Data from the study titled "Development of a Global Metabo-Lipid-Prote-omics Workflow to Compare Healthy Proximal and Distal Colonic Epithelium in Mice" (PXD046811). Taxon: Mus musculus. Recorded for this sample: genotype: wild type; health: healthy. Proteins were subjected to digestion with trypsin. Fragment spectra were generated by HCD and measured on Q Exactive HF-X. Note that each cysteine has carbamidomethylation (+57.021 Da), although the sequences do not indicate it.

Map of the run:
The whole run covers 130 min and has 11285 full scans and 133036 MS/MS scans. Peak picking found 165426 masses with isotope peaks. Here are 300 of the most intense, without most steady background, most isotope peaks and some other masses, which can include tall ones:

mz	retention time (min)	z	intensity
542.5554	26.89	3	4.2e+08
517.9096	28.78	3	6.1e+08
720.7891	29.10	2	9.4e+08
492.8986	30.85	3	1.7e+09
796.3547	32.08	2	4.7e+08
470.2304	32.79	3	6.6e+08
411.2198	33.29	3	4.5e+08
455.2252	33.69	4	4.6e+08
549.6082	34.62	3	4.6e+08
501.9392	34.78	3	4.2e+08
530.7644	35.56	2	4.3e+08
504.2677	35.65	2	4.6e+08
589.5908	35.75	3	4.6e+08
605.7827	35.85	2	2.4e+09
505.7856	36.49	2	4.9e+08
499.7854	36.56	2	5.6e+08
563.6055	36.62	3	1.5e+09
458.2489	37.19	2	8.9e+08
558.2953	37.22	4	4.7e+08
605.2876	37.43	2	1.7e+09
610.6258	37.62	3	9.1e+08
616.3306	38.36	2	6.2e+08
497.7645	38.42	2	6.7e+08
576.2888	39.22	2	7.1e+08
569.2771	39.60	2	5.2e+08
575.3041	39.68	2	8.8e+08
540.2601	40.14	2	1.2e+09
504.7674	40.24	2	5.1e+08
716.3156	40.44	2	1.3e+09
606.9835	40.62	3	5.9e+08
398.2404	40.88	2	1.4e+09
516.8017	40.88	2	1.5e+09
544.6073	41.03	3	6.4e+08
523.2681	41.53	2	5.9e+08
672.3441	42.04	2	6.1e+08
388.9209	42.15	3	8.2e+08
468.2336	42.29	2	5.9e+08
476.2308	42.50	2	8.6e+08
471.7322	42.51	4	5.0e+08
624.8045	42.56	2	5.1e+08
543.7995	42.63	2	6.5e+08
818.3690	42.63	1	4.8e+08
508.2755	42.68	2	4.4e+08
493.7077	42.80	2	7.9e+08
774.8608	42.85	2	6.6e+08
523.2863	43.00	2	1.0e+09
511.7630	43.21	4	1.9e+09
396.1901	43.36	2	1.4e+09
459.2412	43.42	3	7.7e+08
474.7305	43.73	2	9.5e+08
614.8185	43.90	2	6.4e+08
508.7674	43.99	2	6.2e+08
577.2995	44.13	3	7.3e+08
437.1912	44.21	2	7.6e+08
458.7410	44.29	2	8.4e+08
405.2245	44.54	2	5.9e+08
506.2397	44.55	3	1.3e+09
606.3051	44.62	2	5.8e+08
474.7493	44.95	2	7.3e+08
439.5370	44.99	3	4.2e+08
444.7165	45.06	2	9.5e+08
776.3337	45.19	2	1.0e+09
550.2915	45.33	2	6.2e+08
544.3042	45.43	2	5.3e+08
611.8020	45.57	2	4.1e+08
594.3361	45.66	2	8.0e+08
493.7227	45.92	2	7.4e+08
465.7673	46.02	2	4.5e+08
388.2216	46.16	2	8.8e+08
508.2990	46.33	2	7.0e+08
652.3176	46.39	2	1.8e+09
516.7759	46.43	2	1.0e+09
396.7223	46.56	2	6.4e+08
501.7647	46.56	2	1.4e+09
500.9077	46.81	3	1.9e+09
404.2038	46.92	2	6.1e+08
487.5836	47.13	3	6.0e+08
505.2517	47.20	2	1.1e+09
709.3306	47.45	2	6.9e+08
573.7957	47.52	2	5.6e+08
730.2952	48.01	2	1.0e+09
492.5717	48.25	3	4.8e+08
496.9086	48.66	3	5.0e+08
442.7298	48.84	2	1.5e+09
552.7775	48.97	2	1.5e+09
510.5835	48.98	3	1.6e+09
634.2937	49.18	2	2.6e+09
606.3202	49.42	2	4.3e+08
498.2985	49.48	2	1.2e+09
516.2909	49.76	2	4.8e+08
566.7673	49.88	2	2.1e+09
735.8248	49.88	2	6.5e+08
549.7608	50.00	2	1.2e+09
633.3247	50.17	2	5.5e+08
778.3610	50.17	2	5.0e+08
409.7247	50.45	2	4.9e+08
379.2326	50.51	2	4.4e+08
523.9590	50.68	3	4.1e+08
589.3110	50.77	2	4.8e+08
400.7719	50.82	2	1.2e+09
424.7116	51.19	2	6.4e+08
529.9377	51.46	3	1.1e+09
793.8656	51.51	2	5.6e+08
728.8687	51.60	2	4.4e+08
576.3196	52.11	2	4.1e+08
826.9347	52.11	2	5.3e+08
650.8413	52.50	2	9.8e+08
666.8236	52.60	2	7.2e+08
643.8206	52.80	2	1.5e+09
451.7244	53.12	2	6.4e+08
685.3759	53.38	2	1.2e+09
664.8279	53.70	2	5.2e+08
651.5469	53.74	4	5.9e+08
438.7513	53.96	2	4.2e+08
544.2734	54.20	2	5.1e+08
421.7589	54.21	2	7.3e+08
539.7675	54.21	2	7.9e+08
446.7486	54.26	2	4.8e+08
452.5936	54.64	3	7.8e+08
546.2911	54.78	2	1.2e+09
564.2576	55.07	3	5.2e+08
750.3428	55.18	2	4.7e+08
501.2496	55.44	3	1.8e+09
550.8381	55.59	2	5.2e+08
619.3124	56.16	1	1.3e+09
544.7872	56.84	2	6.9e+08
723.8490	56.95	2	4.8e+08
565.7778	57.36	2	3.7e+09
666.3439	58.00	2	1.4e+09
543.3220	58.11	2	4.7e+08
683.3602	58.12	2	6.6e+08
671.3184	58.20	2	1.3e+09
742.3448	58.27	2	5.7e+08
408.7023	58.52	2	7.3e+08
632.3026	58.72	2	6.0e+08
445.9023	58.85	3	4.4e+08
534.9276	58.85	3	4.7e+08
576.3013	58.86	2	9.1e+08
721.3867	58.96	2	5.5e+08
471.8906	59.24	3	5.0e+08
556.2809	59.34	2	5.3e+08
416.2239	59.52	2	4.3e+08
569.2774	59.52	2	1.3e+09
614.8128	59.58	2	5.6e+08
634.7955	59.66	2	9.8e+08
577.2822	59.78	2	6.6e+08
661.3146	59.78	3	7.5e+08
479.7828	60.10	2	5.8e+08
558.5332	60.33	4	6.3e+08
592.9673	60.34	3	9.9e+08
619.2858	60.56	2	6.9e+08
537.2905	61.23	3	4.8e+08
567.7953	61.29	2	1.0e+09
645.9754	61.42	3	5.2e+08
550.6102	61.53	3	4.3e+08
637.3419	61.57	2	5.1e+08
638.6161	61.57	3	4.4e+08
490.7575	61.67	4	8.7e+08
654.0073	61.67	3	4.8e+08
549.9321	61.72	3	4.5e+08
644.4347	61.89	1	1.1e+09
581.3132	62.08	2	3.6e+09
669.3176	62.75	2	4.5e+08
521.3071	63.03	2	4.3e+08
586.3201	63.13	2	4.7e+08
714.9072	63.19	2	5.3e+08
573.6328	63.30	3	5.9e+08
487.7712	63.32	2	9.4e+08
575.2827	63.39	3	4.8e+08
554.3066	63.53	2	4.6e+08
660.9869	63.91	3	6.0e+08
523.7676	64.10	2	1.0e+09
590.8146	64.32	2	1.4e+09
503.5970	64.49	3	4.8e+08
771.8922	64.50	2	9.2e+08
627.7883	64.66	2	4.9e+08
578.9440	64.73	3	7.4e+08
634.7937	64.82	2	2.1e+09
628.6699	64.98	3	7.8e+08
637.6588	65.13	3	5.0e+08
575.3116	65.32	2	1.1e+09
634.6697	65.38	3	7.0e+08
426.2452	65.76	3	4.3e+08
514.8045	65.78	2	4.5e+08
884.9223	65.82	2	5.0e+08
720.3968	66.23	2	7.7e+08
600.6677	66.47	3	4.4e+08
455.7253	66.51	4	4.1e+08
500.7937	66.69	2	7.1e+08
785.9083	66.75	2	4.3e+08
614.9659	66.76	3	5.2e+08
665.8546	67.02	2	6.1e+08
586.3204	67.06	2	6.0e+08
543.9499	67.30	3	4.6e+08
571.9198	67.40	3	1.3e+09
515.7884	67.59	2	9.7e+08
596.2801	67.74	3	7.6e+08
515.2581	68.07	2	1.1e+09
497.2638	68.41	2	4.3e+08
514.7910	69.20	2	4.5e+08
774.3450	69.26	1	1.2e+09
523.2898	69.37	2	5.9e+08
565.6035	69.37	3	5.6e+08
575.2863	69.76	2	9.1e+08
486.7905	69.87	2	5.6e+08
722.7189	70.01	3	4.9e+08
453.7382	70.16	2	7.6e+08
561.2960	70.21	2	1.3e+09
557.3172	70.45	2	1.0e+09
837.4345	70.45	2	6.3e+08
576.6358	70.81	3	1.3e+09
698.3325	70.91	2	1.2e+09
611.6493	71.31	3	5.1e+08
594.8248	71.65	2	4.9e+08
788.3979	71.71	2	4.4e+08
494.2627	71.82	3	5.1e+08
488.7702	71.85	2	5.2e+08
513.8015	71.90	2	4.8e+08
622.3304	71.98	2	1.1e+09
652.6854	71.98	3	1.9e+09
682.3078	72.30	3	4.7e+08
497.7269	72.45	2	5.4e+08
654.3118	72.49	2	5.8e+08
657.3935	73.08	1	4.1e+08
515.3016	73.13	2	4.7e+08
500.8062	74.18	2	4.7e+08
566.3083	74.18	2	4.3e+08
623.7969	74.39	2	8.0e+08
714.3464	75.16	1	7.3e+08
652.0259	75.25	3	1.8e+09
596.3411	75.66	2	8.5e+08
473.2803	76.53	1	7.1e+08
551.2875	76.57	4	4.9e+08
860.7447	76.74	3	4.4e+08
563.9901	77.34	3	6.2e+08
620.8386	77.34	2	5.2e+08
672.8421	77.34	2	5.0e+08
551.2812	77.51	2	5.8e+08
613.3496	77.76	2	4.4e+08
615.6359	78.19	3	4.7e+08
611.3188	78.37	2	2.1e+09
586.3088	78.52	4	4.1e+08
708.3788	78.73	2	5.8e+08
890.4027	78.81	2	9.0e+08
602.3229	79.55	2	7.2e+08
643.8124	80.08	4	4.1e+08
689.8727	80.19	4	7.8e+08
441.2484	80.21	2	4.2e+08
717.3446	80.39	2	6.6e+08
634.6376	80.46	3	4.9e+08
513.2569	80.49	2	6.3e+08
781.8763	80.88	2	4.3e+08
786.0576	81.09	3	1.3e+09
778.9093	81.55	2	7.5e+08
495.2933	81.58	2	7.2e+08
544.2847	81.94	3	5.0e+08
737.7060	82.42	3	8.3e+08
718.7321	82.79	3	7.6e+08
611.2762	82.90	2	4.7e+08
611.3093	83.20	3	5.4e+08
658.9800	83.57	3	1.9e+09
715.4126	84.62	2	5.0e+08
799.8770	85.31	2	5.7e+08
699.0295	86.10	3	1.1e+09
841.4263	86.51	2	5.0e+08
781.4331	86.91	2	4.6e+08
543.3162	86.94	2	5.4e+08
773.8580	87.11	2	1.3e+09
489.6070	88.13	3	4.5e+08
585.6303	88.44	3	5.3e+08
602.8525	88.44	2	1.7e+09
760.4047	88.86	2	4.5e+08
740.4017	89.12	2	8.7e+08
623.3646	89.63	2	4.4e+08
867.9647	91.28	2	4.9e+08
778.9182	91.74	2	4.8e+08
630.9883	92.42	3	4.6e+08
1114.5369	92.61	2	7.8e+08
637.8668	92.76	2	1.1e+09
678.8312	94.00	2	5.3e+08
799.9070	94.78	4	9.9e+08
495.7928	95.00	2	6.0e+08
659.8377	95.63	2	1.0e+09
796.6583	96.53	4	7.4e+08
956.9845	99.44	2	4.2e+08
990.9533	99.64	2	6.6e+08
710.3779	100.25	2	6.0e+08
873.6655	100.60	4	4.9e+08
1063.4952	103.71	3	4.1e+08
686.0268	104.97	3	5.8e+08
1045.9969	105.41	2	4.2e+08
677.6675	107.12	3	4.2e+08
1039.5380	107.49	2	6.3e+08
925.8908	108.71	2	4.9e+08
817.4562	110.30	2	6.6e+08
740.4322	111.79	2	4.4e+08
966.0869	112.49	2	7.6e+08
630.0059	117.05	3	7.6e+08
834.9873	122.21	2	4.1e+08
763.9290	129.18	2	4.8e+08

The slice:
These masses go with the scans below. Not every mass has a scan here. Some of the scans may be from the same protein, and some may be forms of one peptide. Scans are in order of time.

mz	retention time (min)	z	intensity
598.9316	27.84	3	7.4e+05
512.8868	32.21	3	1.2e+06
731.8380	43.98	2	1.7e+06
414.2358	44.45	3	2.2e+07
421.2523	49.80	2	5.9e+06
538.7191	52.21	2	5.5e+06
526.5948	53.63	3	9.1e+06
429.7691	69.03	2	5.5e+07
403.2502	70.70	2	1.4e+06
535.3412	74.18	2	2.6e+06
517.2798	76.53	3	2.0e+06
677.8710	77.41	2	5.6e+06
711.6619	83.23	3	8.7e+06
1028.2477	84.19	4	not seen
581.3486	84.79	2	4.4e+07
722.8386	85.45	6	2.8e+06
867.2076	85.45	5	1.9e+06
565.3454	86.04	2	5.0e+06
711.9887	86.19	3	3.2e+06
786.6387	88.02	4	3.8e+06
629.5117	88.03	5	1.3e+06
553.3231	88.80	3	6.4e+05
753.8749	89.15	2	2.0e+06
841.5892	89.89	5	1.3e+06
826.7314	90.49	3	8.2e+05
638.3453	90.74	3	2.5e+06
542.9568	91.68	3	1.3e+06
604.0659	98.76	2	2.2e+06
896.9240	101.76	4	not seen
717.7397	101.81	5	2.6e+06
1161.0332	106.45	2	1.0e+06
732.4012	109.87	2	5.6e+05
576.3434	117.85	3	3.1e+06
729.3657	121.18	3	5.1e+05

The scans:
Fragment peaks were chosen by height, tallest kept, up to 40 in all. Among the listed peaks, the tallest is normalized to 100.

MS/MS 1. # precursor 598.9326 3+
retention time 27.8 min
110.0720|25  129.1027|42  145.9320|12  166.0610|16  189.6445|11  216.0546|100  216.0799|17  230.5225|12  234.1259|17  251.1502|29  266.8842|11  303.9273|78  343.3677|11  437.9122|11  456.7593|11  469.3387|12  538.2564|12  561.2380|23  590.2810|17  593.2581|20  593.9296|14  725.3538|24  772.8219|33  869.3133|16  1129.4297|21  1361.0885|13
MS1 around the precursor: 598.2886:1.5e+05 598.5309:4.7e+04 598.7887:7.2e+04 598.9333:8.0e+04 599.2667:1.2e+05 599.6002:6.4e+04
Fragment ions:
m/z 869.3133: y7+
m/z 1129.4297: y9+
m/z 772.8219: y13++
m/z 561.2380: y14+++
m/z 251.1502: b2+
m/z 129.1027: y1-H2O+
m/z 593.2581: precursor-NH3+++
m/z 110.0720: immonium H
Putative peptide: IHTGEKPYECDTCGK
Match probability: 0.45
Could also be: IHTGEKPYECSECGK 0.45

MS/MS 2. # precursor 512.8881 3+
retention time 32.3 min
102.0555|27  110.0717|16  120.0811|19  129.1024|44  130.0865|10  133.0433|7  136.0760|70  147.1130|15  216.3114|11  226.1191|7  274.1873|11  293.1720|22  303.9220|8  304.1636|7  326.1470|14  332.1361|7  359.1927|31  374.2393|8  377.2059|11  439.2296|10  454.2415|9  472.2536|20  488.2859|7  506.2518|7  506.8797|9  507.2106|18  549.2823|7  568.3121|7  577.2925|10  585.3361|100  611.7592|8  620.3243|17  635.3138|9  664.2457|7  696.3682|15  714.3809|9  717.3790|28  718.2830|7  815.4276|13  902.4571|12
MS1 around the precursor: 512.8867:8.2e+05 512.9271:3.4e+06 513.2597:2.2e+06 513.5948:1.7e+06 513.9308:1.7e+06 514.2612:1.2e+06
Fragment ions:
m/z 147.1130: y1+
m/z 549.2823: y4+
m/z 611.7592: y9++
m/z 129.1024: y1-H2O+
m/z 130.0865: y1-NH3+
m/z 664.2457: b5-NH3+
m/z 332.1361: b5-H2O++
m/z 506.8797: precursor-H2O+++
m/z 507.2106: precursor-NH3+++
m/z 110.0717: immonium H
m/z 120.0811: immonium F
m/z 133.0433: immonium C(cam)
Putative peptide: QWHNDCFNCKK
Match probability: 0.90
Probable second peptide in the scan: NKQTYSTEPNNLK, 3+, precursor 512.93. Ions: y3+ 374.2393, b4+ 472.2536, y4+ 488.2859, y5+ 585.3361, b5+ 635.3138, y6+ 714.3809, y7+ 815.4276, y8+ 902.4571

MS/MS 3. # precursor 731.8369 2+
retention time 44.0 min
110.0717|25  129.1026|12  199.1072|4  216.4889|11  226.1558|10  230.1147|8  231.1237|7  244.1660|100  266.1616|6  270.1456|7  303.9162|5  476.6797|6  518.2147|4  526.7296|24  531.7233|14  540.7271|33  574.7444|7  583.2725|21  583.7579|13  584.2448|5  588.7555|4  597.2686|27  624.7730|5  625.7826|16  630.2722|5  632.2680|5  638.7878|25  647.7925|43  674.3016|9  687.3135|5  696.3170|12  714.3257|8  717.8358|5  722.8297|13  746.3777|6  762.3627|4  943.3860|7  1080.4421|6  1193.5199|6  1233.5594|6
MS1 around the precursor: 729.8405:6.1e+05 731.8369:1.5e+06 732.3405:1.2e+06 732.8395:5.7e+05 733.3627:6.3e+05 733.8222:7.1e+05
Fragment ions:
m/z 762.3627: y6+
m/z 1233.5594: y11+
m/z 230.1147: b2+
m/z 722.8297: precursor-H2O++
Putative peptide: TQEEGGVLESEER
Match probability: 0.60

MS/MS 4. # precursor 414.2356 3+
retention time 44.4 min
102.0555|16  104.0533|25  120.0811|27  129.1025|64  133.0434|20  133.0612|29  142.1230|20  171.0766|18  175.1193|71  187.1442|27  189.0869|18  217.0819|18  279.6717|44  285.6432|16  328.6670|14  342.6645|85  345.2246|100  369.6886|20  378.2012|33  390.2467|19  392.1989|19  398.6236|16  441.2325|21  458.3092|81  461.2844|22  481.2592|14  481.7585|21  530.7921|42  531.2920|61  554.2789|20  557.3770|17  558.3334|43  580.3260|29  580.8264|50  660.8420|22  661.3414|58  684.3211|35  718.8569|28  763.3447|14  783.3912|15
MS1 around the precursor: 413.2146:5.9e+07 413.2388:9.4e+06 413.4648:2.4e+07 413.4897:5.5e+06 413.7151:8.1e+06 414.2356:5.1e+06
Fragment ions:
m/z 175.1193: y1+
m/z 345.2246: y3+
m/z 458.3092: y4+
m/z 557.3770: y5+
m/z 441.2325: b3+
m/z 285.6432: b4++
m/z 684.3211: b5+
m/z 342.6645: b5++
m/z 783.3912: b6+
m/z 392.1989: b6++
m/z 102.0555: immonium E
m/z 120.0811: immonium F
Putative peptide: FRHENVIGIR
Match probability: 0.99

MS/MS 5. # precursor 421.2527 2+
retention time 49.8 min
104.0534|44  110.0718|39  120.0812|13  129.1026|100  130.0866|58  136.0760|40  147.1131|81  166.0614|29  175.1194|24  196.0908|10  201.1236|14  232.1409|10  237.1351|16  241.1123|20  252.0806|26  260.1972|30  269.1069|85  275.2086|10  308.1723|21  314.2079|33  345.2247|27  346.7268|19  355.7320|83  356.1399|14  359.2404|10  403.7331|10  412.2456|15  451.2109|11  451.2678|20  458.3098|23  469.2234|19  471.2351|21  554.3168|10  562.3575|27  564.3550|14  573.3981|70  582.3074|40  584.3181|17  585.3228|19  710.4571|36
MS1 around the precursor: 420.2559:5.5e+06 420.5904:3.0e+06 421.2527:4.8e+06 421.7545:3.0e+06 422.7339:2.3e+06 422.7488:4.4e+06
Fragment ions:
m/z 147.1131: y1+
m/z 260.1972: y2+
m/z 573.3981: y5+
m/z 710.4571: y6+
m/z 355.7320: y6++
m/z 269.1069: b2+
m/z 356.1399: b3+
m/z 469.2234: b4+
m/z 582.3074: b5+
m/z 129.1026: y1-H2O+
m/z 130.0866: y1-NH3+
m/z 346.7268: y6-H2O++
m/z 451.2109: b4-H2O+
m/z 241.1123: a2+
m/z 554.3168: a5+
m/z 412.2456: precursor-H2O++
m/z 201.1236: internal SL
m/z 314.2079: internal SLL
m/z 451.2678: internal HSLL
m/z 104.0534: immonium M
m/z 110.0718: immonium H
Putative peptide: MHSLLIK
Match probability: 0.99
Probable second peptide in the scan: VHAYIISSLKK, 3+, precursor 420.26. Ions: b2+ 237.1351, y2+ 275.2086, b3+ 308.1723, b4+ 471.2351, y5+ 562.3575, b5+ 584.3181

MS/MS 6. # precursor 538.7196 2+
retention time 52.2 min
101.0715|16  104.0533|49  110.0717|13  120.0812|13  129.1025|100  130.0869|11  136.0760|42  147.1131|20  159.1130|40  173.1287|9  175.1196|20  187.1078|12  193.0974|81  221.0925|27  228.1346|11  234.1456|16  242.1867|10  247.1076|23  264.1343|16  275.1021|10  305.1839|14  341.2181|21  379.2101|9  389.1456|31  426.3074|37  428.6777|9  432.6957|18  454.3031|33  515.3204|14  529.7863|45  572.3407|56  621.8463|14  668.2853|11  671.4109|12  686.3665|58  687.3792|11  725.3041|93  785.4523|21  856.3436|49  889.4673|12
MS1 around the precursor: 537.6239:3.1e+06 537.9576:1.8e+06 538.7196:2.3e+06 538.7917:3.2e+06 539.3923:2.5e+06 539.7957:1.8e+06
Fragment ions:
m/z 175.1196: y1+
m/z 379.2101: y3+
m/z 668.2853: y5+
m/z 725.3041: y6+
m/z 856.3436: y7+
m/z 428.6777: y7++
m/z 221.0925: b2+
m/z 193.0974: a2+
m/z 104.0533: immonium M
m/z 120.0812: immonium F
m/z 136.0760: immonium Y
Putative peptide: GYMGECGFR
Match probability: 0.99

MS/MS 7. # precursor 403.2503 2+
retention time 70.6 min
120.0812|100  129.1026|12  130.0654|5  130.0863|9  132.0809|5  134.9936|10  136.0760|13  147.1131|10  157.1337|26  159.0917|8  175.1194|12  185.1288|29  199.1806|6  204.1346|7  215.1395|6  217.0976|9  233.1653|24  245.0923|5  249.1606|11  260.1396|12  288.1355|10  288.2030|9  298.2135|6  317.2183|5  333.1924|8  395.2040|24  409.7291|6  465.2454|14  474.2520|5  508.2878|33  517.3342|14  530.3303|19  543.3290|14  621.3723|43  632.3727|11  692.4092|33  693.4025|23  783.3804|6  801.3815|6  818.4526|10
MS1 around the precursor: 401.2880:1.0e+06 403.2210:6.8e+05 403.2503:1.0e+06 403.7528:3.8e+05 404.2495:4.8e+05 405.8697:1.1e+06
Fragment ions:
m/z 175.1194: y1+
m/z 395.2040: y3+
m/z 508.2878: y4+
m/z 621.3723: y5+
m/z 692.4092: y6+
m/z 185.1288: b2+
m/z 298.2135: b3+
m/z 157.1337: a2+
m/z 136.0760: immonium Y
Putative peptide: LAILGYR
Match probability: 0.50
Could also be: IAILGYR 0.50

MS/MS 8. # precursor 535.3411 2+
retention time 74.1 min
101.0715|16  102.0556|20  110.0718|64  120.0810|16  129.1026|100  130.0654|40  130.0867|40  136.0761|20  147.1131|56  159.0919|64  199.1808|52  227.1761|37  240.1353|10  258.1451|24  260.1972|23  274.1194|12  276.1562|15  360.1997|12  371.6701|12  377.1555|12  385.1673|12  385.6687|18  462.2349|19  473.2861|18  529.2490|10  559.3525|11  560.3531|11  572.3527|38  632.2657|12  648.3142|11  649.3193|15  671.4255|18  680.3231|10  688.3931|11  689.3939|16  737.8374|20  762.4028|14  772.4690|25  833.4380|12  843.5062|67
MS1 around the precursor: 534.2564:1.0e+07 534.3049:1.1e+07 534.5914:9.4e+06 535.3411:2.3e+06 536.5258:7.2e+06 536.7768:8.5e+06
Fragment ions:
m/z 360.1997: y3+
m/z 473.2861: y4+
m/z 572.3527: y5+
m/z 671.4255: y6+
m/z 772.4690: y7+
m/z 843.5062: y8+
m/z 227.1761: b2+
m/z 199.1808: a2+
m/z 101.0715: immonium Q
Putative peptide: LLATVVIGQR
Match probability: 0.99

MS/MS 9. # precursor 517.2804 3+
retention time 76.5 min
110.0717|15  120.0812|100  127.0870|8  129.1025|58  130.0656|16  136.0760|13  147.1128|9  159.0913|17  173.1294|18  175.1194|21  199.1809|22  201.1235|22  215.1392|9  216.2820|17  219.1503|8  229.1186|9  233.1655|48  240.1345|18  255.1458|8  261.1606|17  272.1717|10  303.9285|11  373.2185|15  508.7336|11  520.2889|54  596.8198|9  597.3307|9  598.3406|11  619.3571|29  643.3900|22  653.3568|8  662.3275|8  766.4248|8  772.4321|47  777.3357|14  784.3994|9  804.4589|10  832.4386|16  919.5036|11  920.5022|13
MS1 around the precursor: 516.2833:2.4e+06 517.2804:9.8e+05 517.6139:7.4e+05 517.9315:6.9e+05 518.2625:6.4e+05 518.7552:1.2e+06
Fragment ions:
m/z 175.1194: y1+
m/z 272.1717: y2+
m/z 373.2185: y3+
m/z 520.2889: y4+
m/z 619.3571: y5+
m/z 766.4248: y6+
m/z 920.5022: y8+
m/z 662.3275: y11++
m/z 784.3994: b7+
m/z 255.1458: y2-NH3+
m/z 199.1809: a2+
m/z 120.0812: immonium F
Putative peptide: LLKDCPGFVFTPR
Match probability: 0.99

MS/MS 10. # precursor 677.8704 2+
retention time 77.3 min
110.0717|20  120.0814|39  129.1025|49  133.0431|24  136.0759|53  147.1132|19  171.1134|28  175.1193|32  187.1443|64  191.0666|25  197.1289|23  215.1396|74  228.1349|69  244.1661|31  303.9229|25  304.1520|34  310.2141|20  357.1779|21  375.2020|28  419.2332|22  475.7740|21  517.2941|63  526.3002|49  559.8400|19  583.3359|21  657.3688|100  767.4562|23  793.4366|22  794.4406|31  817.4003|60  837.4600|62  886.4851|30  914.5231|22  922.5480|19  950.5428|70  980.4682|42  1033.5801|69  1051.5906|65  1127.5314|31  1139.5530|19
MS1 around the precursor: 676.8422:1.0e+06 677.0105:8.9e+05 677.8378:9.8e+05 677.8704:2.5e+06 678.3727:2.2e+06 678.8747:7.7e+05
Fragment ions:
m/z 191.0666: y2+
m/z 304.1520: y3+
m/z 837.4600: b8+
m/z 419.2332: b8++
m/z 950.5428: b9+
m/z 475.7740: b9++
m/z 1051.5906: b10+
m/z 526.3002: b10++
m/z 1033.5801: b10-H2O+
m/z 517.2941: b10-H2O++
m/z 922.5480: a9+
Putative peptide: GPRPQTSLLTLGD
Match probability: 0.90
Probable second peptide in the scan: INFYCPGSALGR, 2+, precursor 677.83. Ions: y1+ 175.1193, b2+ 228.1349, b3+ 375.2020, y7+ 657.3688, y8+ 817.4003, y9+ 980.4682, y10+ 1127.5314

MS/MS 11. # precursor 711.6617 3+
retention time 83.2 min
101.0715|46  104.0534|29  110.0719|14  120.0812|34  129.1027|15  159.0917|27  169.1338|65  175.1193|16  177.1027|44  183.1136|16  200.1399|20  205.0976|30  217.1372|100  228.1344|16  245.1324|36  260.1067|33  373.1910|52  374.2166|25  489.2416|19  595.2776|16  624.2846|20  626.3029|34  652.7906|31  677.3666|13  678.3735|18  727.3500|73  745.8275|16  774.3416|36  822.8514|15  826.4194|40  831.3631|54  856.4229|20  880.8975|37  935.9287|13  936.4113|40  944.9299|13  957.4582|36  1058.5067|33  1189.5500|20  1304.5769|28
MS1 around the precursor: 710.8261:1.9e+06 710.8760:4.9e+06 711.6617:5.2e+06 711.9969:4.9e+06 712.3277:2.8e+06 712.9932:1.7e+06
Fragment ions:
m/z 175.1193: y1+
m/z 374.2166: y3+
m/z 489.2416: y4+
m/z 626.3029: y5+
m/z 727.3500: y6+
m/z 826.4194: y7+
m/z 957.4582: y8+
m/z 1058.5067: y9+
m/z 1189.5500: y10+
m/z 595.2776: y10++
m/z 1304.5769: y11+
m/z 652.7906: y11++
m/z 745.8275: y12++
m/z 774.3416: y13++
m/z 831.3631: y14++
m/z 880.8975: y15++
m/z 944.9299: y16++
m/z 245.1324: b2+
m/z 373.1910: b3+
m/z 822.8514: y14-NH3++
m/z 935.9287: y16-H2O++
m/z 936.4113: y16-NH3++
m/z 217.1372: a2+
m/z 200.1399: internal QV-CO
m/z 228.1344: internal QV
m/z 260.1067: internal MQ
m/z 101.0715: immonium Q
m/z 104.0534: immonium M
m/z 110.0719: immonium H
m/z 159.0917: immonium W
Putative peptide: IMQVNGWDMTMVTHDQAR
Match probability: 0.99

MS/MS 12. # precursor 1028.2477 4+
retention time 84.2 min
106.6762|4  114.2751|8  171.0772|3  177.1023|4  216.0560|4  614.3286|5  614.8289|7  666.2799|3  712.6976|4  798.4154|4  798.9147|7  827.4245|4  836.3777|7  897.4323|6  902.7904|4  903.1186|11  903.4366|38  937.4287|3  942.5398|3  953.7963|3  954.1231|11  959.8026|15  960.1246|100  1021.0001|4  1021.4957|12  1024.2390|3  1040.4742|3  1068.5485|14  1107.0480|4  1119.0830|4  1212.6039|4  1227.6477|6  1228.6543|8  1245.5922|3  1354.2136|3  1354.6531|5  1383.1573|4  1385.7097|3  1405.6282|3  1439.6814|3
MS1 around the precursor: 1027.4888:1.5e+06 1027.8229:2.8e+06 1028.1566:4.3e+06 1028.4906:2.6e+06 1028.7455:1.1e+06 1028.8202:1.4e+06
Fragment ions:
m/z 1068.5485: y19++
m/z 712.6976: y19+++
m/z 1119.0830: y20++
m/z 1245.5922: b11+
m/z 1405.6282: b12+
m/z 937.4287: b16++
Putative peptide: AFQFVETHGEVCPANWTPESPTIKPSPTASKEYFEK
Match probability: 0.60

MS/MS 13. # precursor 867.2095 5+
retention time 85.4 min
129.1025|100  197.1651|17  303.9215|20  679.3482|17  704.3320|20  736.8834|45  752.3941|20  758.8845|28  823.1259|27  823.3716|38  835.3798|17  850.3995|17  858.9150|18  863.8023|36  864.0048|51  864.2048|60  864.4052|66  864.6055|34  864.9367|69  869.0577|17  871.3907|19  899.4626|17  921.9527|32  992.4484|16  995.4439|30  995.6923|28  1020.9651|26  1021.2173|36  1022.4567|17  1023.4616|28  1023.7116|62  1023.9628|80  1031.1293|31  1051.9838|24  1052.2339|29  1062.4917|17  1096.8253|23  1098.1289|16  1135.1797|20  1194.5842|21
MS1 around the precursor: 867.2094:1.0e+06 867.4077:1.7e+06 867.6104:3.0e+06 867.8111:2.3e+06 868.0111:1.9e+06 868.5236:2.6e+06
Fragment ions:
m/z 864.9367: y14++
m/z 921.9527: y15++
m/z 704.3320: y17+++
m/z 992.4484: y24+++
m/z 1096.8253: y27+++
m/z 679.3482: b12++
m/z 858.9150: b15++
m/z 850.3995: b15-NH3++
m/z 863.8023: precursor-NH3^5
m/z 864.0048: precursor-NH3^5 isotope
m/z 864.2048: precursor-NH3^5 2nd isotope
m/z 864.4052: precursor-NH3^5 3rd isotope
Putative peptide: KILSACEKNPTDACQLNYDMHNPFDICAASYRPIYR
Match probability: 0.60

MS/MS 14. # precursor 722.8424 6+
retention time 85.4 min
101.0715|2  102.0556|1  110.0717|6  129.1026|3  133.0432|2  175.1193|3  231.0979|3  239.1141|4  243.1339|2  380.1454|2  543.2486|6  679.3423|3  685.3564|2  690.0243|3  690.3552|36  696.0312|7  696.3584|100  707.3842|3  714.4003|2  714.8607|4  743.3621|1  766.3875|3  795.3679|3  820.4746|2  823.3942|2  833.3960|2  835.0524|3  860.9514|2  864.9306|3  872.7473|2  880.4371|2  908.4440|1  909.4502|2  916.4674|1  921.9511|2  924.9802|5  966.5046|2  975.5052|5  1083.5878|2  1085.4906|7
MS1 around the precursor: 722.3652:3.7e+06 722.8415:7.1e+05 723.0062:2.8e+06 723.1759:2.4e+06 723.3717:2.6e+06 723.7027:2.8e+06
Fragment ions:
m/z 175.1193: y1+
m/z 685.3564: y11++
m/z 864.9306: y14++
m/z 921.9511: y15++
m/z 835.0524: y20+++
m/z 872.7473: y21+++
m/z 679.3423: b12++
m/z 714.8607: b13++
m/z 101.0715: immonium Q
m/z 102.0556: immonium E
m/z 110.0717: immonium H
m/z 133.0432: immonium C(cam)
Putative peptide: KILSACEKNPTDACQLNYDMHNPFDICAASYRPIYR
Match probability: 0.60

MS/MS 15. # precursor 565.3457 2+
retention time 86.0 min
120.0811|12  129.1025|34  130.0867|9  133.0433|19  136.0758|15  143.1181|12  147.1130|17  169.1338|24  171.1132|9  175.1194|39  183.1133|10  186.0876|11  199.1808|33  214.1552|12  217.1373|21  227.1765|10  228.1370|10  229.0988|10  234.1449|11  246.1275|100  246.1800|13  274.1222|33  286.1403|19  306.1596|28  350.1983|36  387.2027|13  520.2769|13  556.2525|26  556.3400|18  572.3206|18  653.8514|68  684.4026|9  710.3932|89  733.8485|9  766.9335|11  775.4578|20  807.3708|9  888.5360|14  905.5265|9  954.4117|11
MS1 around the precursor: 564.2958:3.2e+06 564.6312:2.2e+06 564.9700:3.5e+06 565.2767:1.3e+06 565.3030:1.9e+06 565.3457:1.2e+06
Fragment ions:
m/z 147.1130: y1+
m/z 234.1449: y2+
m/z 775.4578: y7+
m/z 888.5360: y8+
m/z 129.1025: y1-H2O+
m/z 130.0867: y1-NH3+
m/z 214.1552: a2+
m/z 556.3400: precursor-H2O++
Putative peptide: QLITDLVISK
Match probability: 0.90

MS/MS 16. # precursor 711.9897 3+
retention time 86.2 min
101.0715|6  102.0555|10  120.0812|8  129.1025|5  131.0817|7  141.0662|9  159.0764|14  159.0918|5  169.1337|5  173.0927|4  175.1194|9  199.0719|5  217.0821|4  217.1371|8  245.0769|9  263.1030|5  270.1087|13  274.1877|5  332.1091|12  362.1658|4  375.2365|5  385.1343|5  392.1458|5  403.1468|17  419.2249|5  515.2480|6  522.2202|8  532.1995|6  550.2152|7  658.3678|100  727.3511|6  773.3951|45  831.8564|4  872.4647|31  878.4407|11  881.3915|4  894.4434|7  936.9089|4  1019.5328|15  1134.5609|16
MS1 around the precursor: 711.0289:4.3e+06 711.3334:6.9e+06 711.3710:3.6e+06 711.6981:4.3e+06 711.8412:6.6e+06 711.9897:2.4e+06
Against scan 11, this peptide measures about 0.98 Da heavier. Recurring here: scan 11's y1+ and y6+. Shifted by that mass, divided by the ion's charge: scan 11's y14++ to 831.8564, y15++ to 881.3915.
Fragment ions:
m/z 175.1194: y1+
m/z 727.3511: y6+
m/z 831.8564: y14++
m/z 881.3915: y15++
m/z 936.9089: y16-NH3++
m/z 217.1371: a2+
m/z 101.0715: immonium Q
m/z 159.0918: immonium W
Putative peptide: IMQVN[Deamidated]GWDMTMVTHDQAR
Match probability: 0.50

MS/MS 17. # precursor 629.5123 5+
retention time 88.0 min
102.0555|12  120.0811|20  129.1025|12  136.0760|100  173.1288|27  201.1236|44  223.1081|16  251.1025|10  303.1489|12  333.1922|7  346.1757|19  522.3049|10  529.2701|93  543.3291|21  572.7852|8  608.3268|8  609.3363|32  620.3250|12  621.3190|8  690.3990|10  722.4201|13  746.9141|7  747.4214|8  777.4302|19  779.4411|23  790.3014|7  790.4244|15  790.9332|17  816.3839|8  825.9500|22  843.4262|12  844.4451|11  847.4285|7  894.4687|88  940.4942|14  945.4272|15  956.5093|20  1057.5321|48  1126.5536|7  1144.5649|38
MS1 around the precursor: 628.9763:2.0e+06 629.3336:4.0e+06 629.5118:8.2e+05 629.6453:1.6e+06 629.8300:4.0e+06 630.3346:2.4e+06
Fragment ions:
m/z 746.9141: y13++
m/z 790.4244: y14++
m/z 825.9500: y15++
m/z 129.1025: y1-H2O+
m/z 102.0555: immonium E
m/z 120.0811: immonium F
m/z 747.4214: y13++ isotope
m/z 790.9332: y14++ isotope
Putative peptide: NSKETDDVNFDDIASSENLLHLTANRPK
Match probability: 0.60
Probable second peptide in the scan: ETDRGVSAEYSFPLWK, 3+, precursor 628.97. Ions: y2+ 333.1922, y4+ 543.3291, y5+ 690.3990, y6+ 777.4302, b8+ 816.3839, y7+ 940.4942, b9+ 945.4272

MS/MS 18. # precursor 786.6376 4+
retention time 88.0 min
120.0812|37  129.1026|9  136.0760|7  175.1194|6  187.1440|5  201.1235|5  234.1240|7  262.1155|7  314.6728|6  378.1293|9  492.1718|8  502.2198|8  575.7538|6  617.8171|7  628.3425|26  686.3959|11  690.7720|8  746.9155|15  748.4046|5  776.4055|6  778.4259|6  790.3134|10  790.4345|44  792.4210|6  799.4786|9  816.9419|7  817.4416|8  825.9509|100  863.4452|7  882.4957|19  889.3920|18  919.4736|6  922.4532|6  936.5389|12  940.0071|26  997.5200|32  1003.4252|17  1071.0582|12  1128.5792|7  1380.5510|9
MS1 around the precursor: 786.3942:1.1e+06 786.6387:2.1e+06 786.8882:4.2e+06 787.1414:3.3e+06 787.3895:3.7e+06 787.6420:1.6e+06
Fragment ions:
m/z 686.3959: y6+
m/z 799.4786: y7+
m/z 936.5389: y8+
m/z 746.9155: y13++
m/z 790.4345: y14++
m/z 825.9509: y15++
m/z 882.4957: y16++
m/z 940.0071: y17++
m/z 997.5200: y18++
m/z 1071.0582: y19++
m/z 790.3134: b7+
m/z 889.3920: b8+
m/z 1003.4252: b9+
m/z 502.2198: b9++
m/z 575.7538: b10++
m/z 1380.5510: b12+
m/z 129.1026: y1-H2O+
m/z 816.9419: y15-H2O++
m/z 817.4416: y15-NH3++
m/z 378.1293: internal FDD
m/z 492.1718: internal NFDD
m/z 120.0812: immonium F
Putative peptide: NSKETDDVNFDDIASSENLLHLTANRPK
Match probability: 0.90

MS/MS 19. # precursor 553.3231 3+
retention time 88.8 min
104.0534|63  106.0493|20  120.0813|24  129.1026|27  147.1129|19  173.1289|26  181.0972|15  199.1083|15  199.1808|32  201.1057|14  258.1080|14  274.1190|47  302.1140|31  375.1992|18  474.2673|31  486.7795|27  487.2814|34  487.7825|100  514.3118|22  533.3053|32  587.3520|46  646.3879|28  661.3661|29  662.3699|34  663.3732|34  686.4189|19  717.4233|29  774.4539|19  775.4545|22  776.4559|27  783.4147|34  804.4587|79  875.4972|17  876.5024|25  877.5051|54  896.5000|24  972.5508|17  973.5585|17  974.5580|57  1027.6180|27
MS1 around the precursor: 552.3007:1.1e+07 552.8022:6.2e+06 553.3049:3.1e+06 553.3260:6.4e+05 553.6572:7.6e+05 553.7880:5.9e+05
Fragment ions:
m/z 147.1129: y1+
m/z 1027.6180: y10+
m/z 514.3118: y10++
m/z 129.1026: y1-H2O+
m/z 199.1808: a2+
m/z 120.0813: immonium F
Putative peptide: ILEQFPGGSIDLLKK
Match probability: 0.60
Probable second peptide in the scan: MPTLGLGTWK, 2+, precursor 552.30. Ions: y6+ 661.3661, y7+ 774.4539, y8+ 875.4972, y9+ 972.5508

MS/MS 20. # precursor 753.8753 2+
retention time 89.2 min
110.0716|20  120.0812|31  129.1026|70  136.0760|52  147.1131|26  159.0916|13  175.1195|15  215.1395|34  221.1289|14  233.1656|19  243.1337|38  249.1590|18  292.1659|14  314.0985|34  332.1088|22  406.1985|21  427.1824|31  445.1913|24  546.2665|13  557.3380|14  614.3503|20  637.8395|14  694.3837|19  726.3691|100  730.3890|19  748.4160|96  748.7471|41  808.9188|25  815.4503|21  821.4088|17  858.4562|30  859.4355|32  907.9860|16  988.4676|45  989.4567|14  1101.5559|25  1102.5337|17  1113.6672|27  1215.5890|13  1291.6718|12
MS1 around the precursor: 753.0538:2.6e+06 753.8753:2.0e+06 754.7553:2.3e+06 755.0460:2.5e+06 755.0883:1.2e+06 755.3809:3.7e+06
Fragment ions:
m/z 175.1195: y1+
m/z 546.2665: y4+
m/z 730.3890: y6+
m/z 859.4355: y7+
m/z 988.4676: y8+
m/z 1101.5559: y9+
m/z 243.1337: b2+
m/z 406.1985: b3+
m/z 215.1395: a2+
m/z 136.0760: immonium Y
Putative peptide: ELYIEEALQNER
Match probability: 0.99

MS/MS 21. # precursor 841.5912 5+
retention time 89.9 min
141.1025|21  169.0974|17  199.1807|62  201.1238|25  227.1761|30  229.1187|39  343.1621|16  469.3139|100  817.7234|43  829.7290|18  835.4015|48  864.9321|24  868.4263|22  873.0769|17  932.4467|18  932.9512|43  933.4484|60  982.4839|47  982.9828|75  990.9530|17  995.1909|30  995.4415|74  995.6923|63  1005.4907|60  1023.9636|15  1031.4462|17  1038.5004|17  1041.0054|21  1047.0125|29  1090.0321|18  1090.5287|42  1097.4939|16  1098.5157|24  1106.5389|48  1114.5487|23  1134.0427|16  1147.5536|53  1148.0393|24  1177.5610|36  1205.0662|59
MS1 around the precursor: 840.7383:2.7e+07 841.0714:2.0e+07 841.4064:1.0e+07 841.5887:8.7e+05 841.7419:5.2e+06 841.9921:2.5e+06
Fragment ions:
m/z 864.9321: y14++
m/z 1177.5610: y29+++
m/z 227.1761: b2+
m/z 1114.5487: b10+
m/z 1047.0125: y17-H2O++
m/z 199.1807: a2+
Putative peptide: ILSACEKNPTDACQLNYDMHNPFDICAASYRPIYR
Match probability: 0.60

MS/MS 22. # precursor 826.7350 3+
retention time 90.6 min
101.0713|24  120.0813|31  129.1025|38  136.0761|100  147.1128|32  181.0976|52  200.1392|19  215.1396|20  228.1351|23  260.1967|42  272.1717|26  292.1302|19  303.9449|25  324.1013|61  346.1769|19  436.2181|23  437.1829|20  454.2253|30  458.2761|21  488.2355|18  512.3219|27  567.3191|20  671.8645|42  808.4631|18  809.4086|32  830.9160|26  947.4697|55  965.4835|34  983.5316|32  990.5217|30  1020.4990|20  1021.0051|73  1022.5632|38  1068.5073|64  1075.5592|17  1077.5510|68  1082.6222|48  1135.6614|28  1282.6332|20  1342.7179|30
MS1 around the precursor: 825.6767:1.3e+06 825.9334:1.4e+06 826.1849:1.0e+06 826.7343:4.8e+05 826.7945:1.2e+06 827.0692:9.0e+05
Fragment ions:
m/z 272.1717: y2+
m/z 458.2761: y4+
m/z 1020.4990: y18++
m/z 324.1013: b2+
m/z 437.1829: b3+
m/z 120.0813: immonium F
m/z 136.0761: immonium Y
m/z 1021.0051: y18++ isotope
Putative peptide: YCLFGNNVTLANKFESCSVPR picked at isotope +2
Match probability: 0.20
Could also be: YCLFGNN[Deamidated]VTLANKFESCSVPR picked at isotope +1 0.10; YCLFGN[Deamidated]NVTLANKFESCSVPR picked at isotope +1 0.10; YCLFGNNVTLAN[Deamidated]KFESCSVPR picked at isotope +1 0.10

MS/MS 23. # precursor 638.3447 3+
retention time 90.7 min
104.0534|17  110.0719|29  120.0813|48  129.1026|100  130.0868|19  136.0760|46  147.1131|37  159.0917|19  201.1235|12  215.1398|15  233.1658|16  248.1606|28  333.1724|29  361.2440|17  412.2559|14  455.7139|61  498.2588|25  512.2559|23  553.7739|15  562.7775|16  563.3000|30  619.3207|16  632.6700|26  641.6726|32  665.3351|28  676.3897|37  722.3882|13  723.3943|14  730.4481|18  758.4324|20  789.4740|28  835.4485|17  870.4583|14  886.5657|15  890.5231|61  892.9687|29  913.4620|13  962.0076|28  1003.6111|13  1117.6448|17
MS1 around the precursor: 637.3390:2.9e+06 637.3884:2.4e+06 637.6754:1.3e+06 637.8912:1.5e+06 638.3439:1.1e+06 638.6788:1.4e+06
Fragment ions:
m/z 147.1131: y1+
m/z 248.1606: y2+
m/z 361.2440: y3+
m/z 563.3000: y5+
m/z 676.3897: y6+
m/z 789.4740: y7+
m/z 890.5231: y8+
m/z 1003.6111: y9+
m/z 1117.6448: y10+
m/z 835.4485: y16++
m/z 892.9687: y17++
m/z 665.3351: b7+
m/z 333.1724: b7++
m/z 455.7139: b9++
m/z 512.2559: b10++
m/z 562.7775: b11++
m/z 619.3207: b12++
m/z 129.1026: y1-H2O+
m/z 130.0868: y1-NH3+
m/z 553.7739: b11-H2O++
m/z 632.6700: precursor-NH3+++
m/z 201.1235: internal LS
m/z 215.1398: internal IT
m/z 104.0534: immonium M
m/z 110.0719: immonium H
Putative peptide: KN[Deamidated]GGLGHMNITLLSDITK
Match probability: 0.98

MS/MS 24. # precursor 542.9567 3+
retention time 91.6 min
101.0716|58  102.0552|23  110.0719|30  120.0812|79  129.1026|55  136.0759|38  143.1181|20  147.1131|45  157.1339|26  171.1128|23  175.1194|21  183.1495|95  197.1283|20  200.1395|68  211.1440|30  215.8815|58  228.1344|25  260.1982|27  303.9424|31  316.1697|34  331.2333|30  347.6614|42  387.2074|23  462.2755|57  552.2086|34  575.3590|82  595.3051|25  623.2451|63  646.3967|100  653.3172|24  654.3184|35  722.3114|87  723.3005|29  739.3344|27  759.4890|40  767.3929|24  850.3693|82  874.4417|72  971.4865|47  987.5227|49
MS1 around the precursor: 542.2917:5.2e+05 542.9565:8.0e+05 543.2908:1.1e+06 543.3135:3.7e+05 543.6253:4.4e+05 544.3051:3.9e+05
Fragment ions:
m/z 147.1131: y1+
m/z 260.1982: y2+
m/z 331.2333: y3+
m/z 462.2755: y4+
m/z 575.3590: y5+
m/z 646.3967: y6+
m/z 129.1026: y1-H2O+
m/z 552.2086: b5-H2O+
m/z 623.2451: b6-H2O+
m/z 722.3114: b7-H2O+
m/z 850.3693: b8-H2O+
m/z 102.0552: a1+
m/z 316.1697: internal ALM
m/z 387.2074: internal ALMA
m/z 101.0716: immonium Q
m/z 110.0719: immonium H
Putative peptide: ESDTHAVQIALMALK
Match probability: 0.99

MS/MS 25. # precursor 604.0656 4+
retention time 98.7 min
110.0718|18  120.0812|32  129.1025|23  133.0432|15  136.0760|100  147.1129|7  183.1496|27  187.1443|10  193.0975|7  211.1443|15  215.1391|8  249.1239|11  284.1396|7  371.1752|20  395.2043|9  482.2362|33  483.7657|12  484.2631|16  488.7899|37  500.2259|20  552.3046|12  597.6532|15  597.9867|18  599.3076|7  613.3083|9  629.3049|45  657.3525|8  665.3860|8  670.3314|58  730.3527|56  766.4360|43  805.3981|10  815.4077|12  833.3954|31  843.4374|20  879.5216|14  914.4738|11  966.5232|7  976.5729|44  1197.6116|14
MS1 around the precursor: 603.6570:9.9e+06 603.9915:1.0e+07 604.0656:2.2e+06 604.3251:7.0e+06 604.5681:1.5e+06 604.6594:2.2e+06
Fragment ions: no ion series assigned
Putative peptide: no peptide assigned

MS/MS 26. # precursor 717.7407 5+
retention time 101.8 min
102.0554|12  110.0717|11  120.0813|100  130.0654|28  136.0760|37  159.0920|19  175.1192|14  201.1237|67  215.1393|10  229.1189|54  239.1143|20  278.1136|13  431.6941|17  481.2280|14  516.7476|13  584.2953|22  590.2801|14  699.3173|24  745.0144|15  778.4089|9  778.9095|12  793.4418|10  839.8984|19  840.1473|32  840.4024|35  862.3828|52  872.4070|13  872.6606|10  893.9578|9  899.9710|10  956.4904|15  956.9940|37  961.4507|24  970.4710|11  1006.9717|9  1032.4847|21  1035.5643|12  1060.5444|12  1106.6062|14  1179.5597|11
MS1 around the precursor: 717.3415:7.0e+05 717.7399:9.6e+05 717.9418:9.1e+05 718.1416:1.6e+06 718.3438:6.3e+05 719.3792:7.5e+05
Fragment ions:
m/z 175.1192: y1+
m/z 584.2953: y6+
m/z 699.3173: y7+
m/z 862.3828: y8+
m/z 431.6941: y8++
m/z 961.4507: y9+
m/z 481.2280: y9++
m/z 1032.4847: y10+
m/z 516.7476: y10++
m/z 1179.5597: y11+
m/z 590.2801: y11++
m/z 745.0144: y20+++
m/z 229.1189: b2+
m/z 201.1237: a2+
m/z 239.1143: internal HT
m/z 102.0554: immonium E
m/z 110.0717: immonium H
m/z 120.0813: immonium F
m/z 136.0760: immonium Y
m/z 159.0920: immonium W
Putative peptide: VEMEDAHTAVVGIPHGLDNWSFFAVYDGHAGSR
Match probability: 0.90

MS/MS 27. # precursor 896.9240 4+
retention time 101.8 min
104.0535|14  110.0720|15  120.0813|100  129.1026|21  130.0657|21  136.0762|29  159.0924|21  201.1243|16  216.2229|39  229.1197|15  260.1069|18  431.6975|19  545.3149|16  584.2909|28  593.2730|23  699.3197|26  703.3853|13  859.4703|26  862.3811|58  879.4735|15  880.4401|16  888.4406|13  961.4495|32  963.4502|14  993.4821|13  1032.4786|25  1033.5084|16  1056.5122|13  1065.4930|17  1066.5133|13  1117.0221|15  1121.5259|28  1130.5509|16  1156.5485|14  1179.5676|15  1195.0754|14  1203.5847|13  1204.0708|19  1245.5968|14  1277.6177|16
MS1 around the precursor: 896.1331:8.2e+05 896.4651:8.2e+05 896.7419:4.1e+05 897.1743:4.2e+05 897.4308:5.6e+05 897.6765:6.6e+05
The same neutral mass as scan 26, at another charge and at about the same time. The peaks in common include scan 26's b2+, y6+, y7+, y8+, y8++, y9+, y10+ and y11+.
Fragment ions:
m/z 584.2909: y6+
m/z 699.3197: y7+
m/z 862.3811: y8+
m/z 431.6975: y8++
m/z 961.4495: y9+
m/z 1032.4786: y10+
m/z 1179.5676: y11+
m/z 1117.0221: y20++
m/z 229.1197: b2+
m/z 993.4821: b19++
m/z 1203.5847: b22++
m/z 1065.4930: b10-H2O+
m/z 1121.5259: b21-NH3++
m/z 1195.0754: b22-NH3++
m/z 201.1243: a2+
m/z 104.0535: immonium M
m/z 110.0720: immonium H
m/z 120.0813: immonium F
m/z 136.0762: immonium Y
m/z 159.0924: immonium W
Putative peptide: VEMEDAHTAVVGIPHGLDNWSFFAVYDGHAGSR
Match probability: 0.90

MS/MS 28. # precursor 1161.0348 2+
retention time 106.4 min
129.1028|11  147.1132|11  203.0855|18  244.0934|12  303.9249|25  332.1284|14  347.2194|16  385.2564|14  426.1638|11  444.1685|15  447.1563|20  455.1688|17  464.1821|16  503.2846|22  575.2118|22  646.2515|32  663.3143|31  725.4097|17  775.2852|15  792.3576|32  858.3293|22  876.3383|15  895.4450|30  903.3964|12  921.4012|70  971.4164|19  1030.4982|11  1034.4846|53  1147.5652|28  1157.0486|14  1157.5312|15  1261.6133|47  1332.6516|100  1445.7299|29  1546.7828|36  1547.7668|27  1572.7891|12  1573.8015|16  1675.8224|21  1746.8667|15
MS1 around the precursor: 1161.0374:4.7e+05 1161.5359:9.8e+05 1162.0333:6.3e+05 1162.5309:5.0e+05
Fragment ions:
m/z 147.1132: y1+
m/z 503.2846: y5+
m/z 663.3143: y6+
m/z 792.3576: y7+
m/z 921.4012: y8+
m/z 1034.4846: y9+
m/z 1147.5652: y10+
m/z 1261.6133: y11+
m/z 1332.6516: y12+
m/z 1445.7299: y13+
m/z 1546.7828: y14+
m/z 1675.8224: y15+
m/z 1746.8667: y16+
m/z 203.0855: b2+
m/z 332.1284: b3+
m/z 447.1563: b4+
m/z 575.2118: b5+
m/z 646.2515: b6+
m/z 876.3383: b8+
m/z 129.1028: y1-H2O+
m/z 903.3964: y8-H2O+
m/z 858.3293: b8-H2O+
m/z 971.4164: b9-H2O+
m/z 244.0934: internal DQ
Putative peptide: MAEDQAETIANLIEECGGLEK
Match probability: 0.99

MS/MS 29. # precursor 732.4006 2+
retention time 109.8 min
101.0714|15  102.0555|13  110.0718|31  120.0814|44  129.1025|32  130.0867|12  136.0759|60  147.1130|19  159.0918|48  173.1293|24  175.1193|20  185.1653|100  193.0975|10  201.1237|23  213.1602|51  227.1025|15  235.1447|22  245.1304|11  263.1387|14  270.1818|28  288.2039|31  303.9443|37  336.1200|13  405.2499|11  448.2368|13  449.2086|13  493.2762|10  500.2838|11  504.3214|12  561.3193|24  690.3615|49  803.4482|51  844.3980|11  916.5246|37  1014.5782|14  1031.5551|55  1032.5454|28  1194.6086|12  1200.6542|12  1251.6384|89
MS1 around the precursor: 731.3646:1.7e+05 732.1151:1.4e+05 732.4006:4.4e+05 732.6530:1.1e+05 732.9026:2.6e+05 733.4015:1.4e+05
Fragment ions:
m/z 175.1193: y1+
m/z 288.2039: y2+
m/z 448.2368: y3+
m/z 561.3193: y4+
m/z 690.3615: y5+
m/z 803.4482: y6+
m/z 916.5246: y7+
m/z 1031.5551: y8+
m/z 1194.6086: y9+
m/z 1251.6384: y10+
m/z 213.1602: b2+
m/z 270.1818: b3+
m/z 185.1653: a2+
m/z 336.1200: internal GYD
m/z 102.0555: immonium E
m/z 136.0759: immonium Y
Putative peptide: VLGYDLLELCLR
Match probability: 0.99

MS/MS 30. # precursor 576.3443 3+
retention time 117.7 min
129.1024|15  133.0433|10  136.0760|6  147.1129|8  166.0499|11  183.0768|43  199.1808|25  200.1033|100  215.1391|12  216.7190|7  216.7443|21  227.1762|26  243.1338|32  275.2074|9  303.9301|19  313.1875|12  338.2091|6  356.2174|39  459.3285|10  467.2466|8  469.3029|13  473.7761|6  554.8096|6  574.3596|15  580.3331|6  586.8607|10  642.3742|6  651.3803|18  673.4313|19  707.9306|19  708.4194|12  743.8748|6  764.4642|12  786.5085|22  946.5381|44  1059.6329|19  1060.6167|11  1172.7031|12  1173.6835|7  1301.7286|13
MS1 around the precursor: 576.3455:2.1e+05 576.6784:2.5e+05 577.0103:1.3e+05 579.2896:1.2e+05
Fragment ions:
m/z 147.1129: y1+
m/z 275.2074: y2+
m/z 459.3285: y4+
m/z 574.3596: y5+
m/z 673.4313: y6+
m/z 786.5085: y7+
m/z 946.5381: y8+
m/z 473.7761: y8++
m/z 1059.6329: y9+
m/z 1172.7031: y10+
m/z 586.8607: y10++
m/z 1301.7286: y11+
m/z 651.3803: y11++
m/z 707.9306: y12++
m/z 764.4642: y13++
m/z 200.1033: b2+
m/z 313.1875: b3+
m/z 129.1024: y1-H2O+
m/z 642.3742: y11-H2O++
m/z 183.0768: b2-NH3+
m/z 199.1808: internal II-CO
m/z 215.1391: internal IE-CO
m/z 227.1762: internal II
m/z 243.1338: internal IE
m/z 338.2091: internal IIE-H2O
m/z 356.2174: internal IIE
m/z 469.3029: internal IIEL
m/z 133.0433: immonium C(cam)
Putative peptide: AQIIELLCIVDALKK
Match probability: 0.99

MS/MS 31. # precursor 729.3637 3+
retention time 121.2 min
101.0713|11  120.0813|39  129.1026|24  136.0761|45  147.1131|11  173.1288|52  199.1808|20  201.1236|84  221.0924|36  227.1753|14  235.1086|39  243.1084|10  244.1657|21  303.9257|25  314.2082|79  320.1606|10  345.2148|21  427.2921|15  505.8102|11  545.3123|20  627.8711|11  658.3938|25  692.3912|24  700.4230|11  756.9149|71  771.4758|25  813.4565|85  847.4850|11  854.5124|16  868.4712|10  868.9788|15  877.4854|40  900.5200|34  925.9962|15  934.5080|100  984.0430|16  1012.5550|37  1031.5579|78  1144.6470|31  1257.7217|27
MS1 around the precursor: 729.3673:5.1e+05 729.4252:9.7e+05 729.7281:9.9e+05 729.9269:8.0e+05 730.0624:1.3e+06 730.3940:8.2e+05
Fragment ions:
m/z 147.1131: y1+
m/z 244.1657: y2+
m/z 345.2148: y3+
m/z 700.4230: y6+
m/z 847.4850: y7+
m/z 129.1026: y1-H2O+
m/z 235.1086: a2+
m/z 101.0713: immonium Q
m/z 120.0813: immonium F
Putative peptide: DFQGKPNFEEFFEILTPK
Match probability: 0.90
Probable second peptide in the scan: TVLIMELINNVAK, 2+, precursor 729.42. Ions: b2+ 201.1236, b3+ 314.2082, b4+ 427.2921, y7+ 771.4758, y8+ 900.5200, y9+ 1031.5579, y10+ 1144.6470, y11+ 1257.7217

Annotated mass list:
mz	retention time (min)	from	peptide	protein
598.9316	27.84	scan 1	IHTGEKPYECDTCGK (only a guess)	-
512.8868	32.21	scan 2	QWHNDCFNCKK	Fhl2
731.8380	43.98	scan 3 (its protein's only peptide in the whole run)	TQEEGGVLESEER (uncertain)	Gpatch2, if the peptide is right (rests on one peptide)
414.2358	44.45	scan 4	FRHENVIGIR	Mapk3
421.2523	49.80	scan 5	MHSLLIK	Copa
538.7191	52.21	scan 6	GYMGECGFR	Gpt
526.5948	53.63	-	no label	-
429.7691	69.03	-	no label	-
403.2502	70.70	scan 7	LAILGYR (I or L uncertain)	Abcc3 (or a close relative)
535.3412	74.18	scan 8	LLATVVIGQR	gag-pro-pol
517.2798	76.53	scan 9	LLKDCPGFVFTPR	Gucy1a1
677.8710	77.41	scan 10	GPRPQTSLLTLGD	gag-pro-pol
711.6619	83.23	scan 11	IMQVNGWDMTMVTHDQAR	Tax1bp3
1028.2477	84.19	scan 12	AFQFVETHGEVCPANWTPESPTIKPSPTASKEYFEK (uncertain)	Prdx3, if the peptide is right
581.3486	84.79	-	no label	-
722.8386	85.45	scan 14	KILSACEKNPTDACQLNYDMHNPFDICAASYRPIYR (uncertain)	Copa, if the peptide is right
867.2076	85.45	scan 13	KILSACEKNPTDACQLNYDMHNPFDICAASYRPIYR (uncertain)	Copa, if the peptide is right
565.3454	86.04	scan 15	QLITDLVISK	Syn2
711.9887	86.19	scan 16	IMQVN[Deamidated]GWDMTMVTHDQAR (uncertain)	Tax1bp3, if the peptide is right
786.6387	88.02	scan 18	NSKETDDVNFDDIASSENLLHLTANRPK	Cd2ap
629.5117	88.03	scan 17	NSKETDDVNFDDIASSENLLHLTANRPK (uncertain)	Cd2ap, if the peptide is right
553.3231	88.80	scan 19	ILEQFPGGSIDLLKK (uncertain)	Echdc1, if the peptide is right
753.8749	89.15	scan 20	ELYIEEALQNER	Echdc1
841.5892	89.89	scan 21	ILSACEKNPTDACQLNYDMHNPFDICAASYRPIYR (uncertain)	Copa, if the peptide is right
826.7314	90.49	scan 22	YCLFGNNVTLANKFESCSVPR picked at isotope +2 (only a guess)	Gucy1a1, if the peptide is right
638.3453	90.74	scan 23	KN[Deamidated]GGLGHMNITLLSDITK	Prdx3
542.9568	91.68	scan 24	ESDTHAVQIALMALK	Gucy1a1
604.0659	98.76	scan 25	no label	-
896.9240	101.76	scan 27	VEMEDAHTAVVGIPHGLDNWSFFAVYDGHAGSR	Ppm1b
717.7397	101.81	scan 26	VEMEDAHTAVVGIPHGLDNWSFFAVYDGHAGSR	Ppm1b
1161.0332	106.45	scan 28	MAEDQAETIANLIEECGGLEK	Kpna4
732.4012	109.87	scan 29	VLGYDLLELCLR	Mcat
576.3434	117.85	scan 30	AQIIELLCIVDALKK	Cd2ap
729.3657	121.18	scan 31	DFQGKPNFEEFFEILTPK	Gucy1a1

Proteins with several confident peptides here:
- Scans 8 and 10: 2 peptides of Gag-Pol polyprotein (gag-pro-pol, G4V4Z1). These scans cover residues 475-484 and 524-536 of its 1737 residues.
- Scans 9, 24 and 31: 3 peptides of Guanylate cyclase soluble subunit alpha-1 (Gucy1a1, Q9ERL9). These scans cover residues 313-330, 541-555 and 625-637 of its 691 residues. Scan 22 may belong here too.
- Scans 18 and 30: 2 peptides of CD2-associated protein (Cd2ap, Q9JLQ0). These scans cover residues 468-495 and 586-600 of its 637 residues. Scan 17 may belong here too.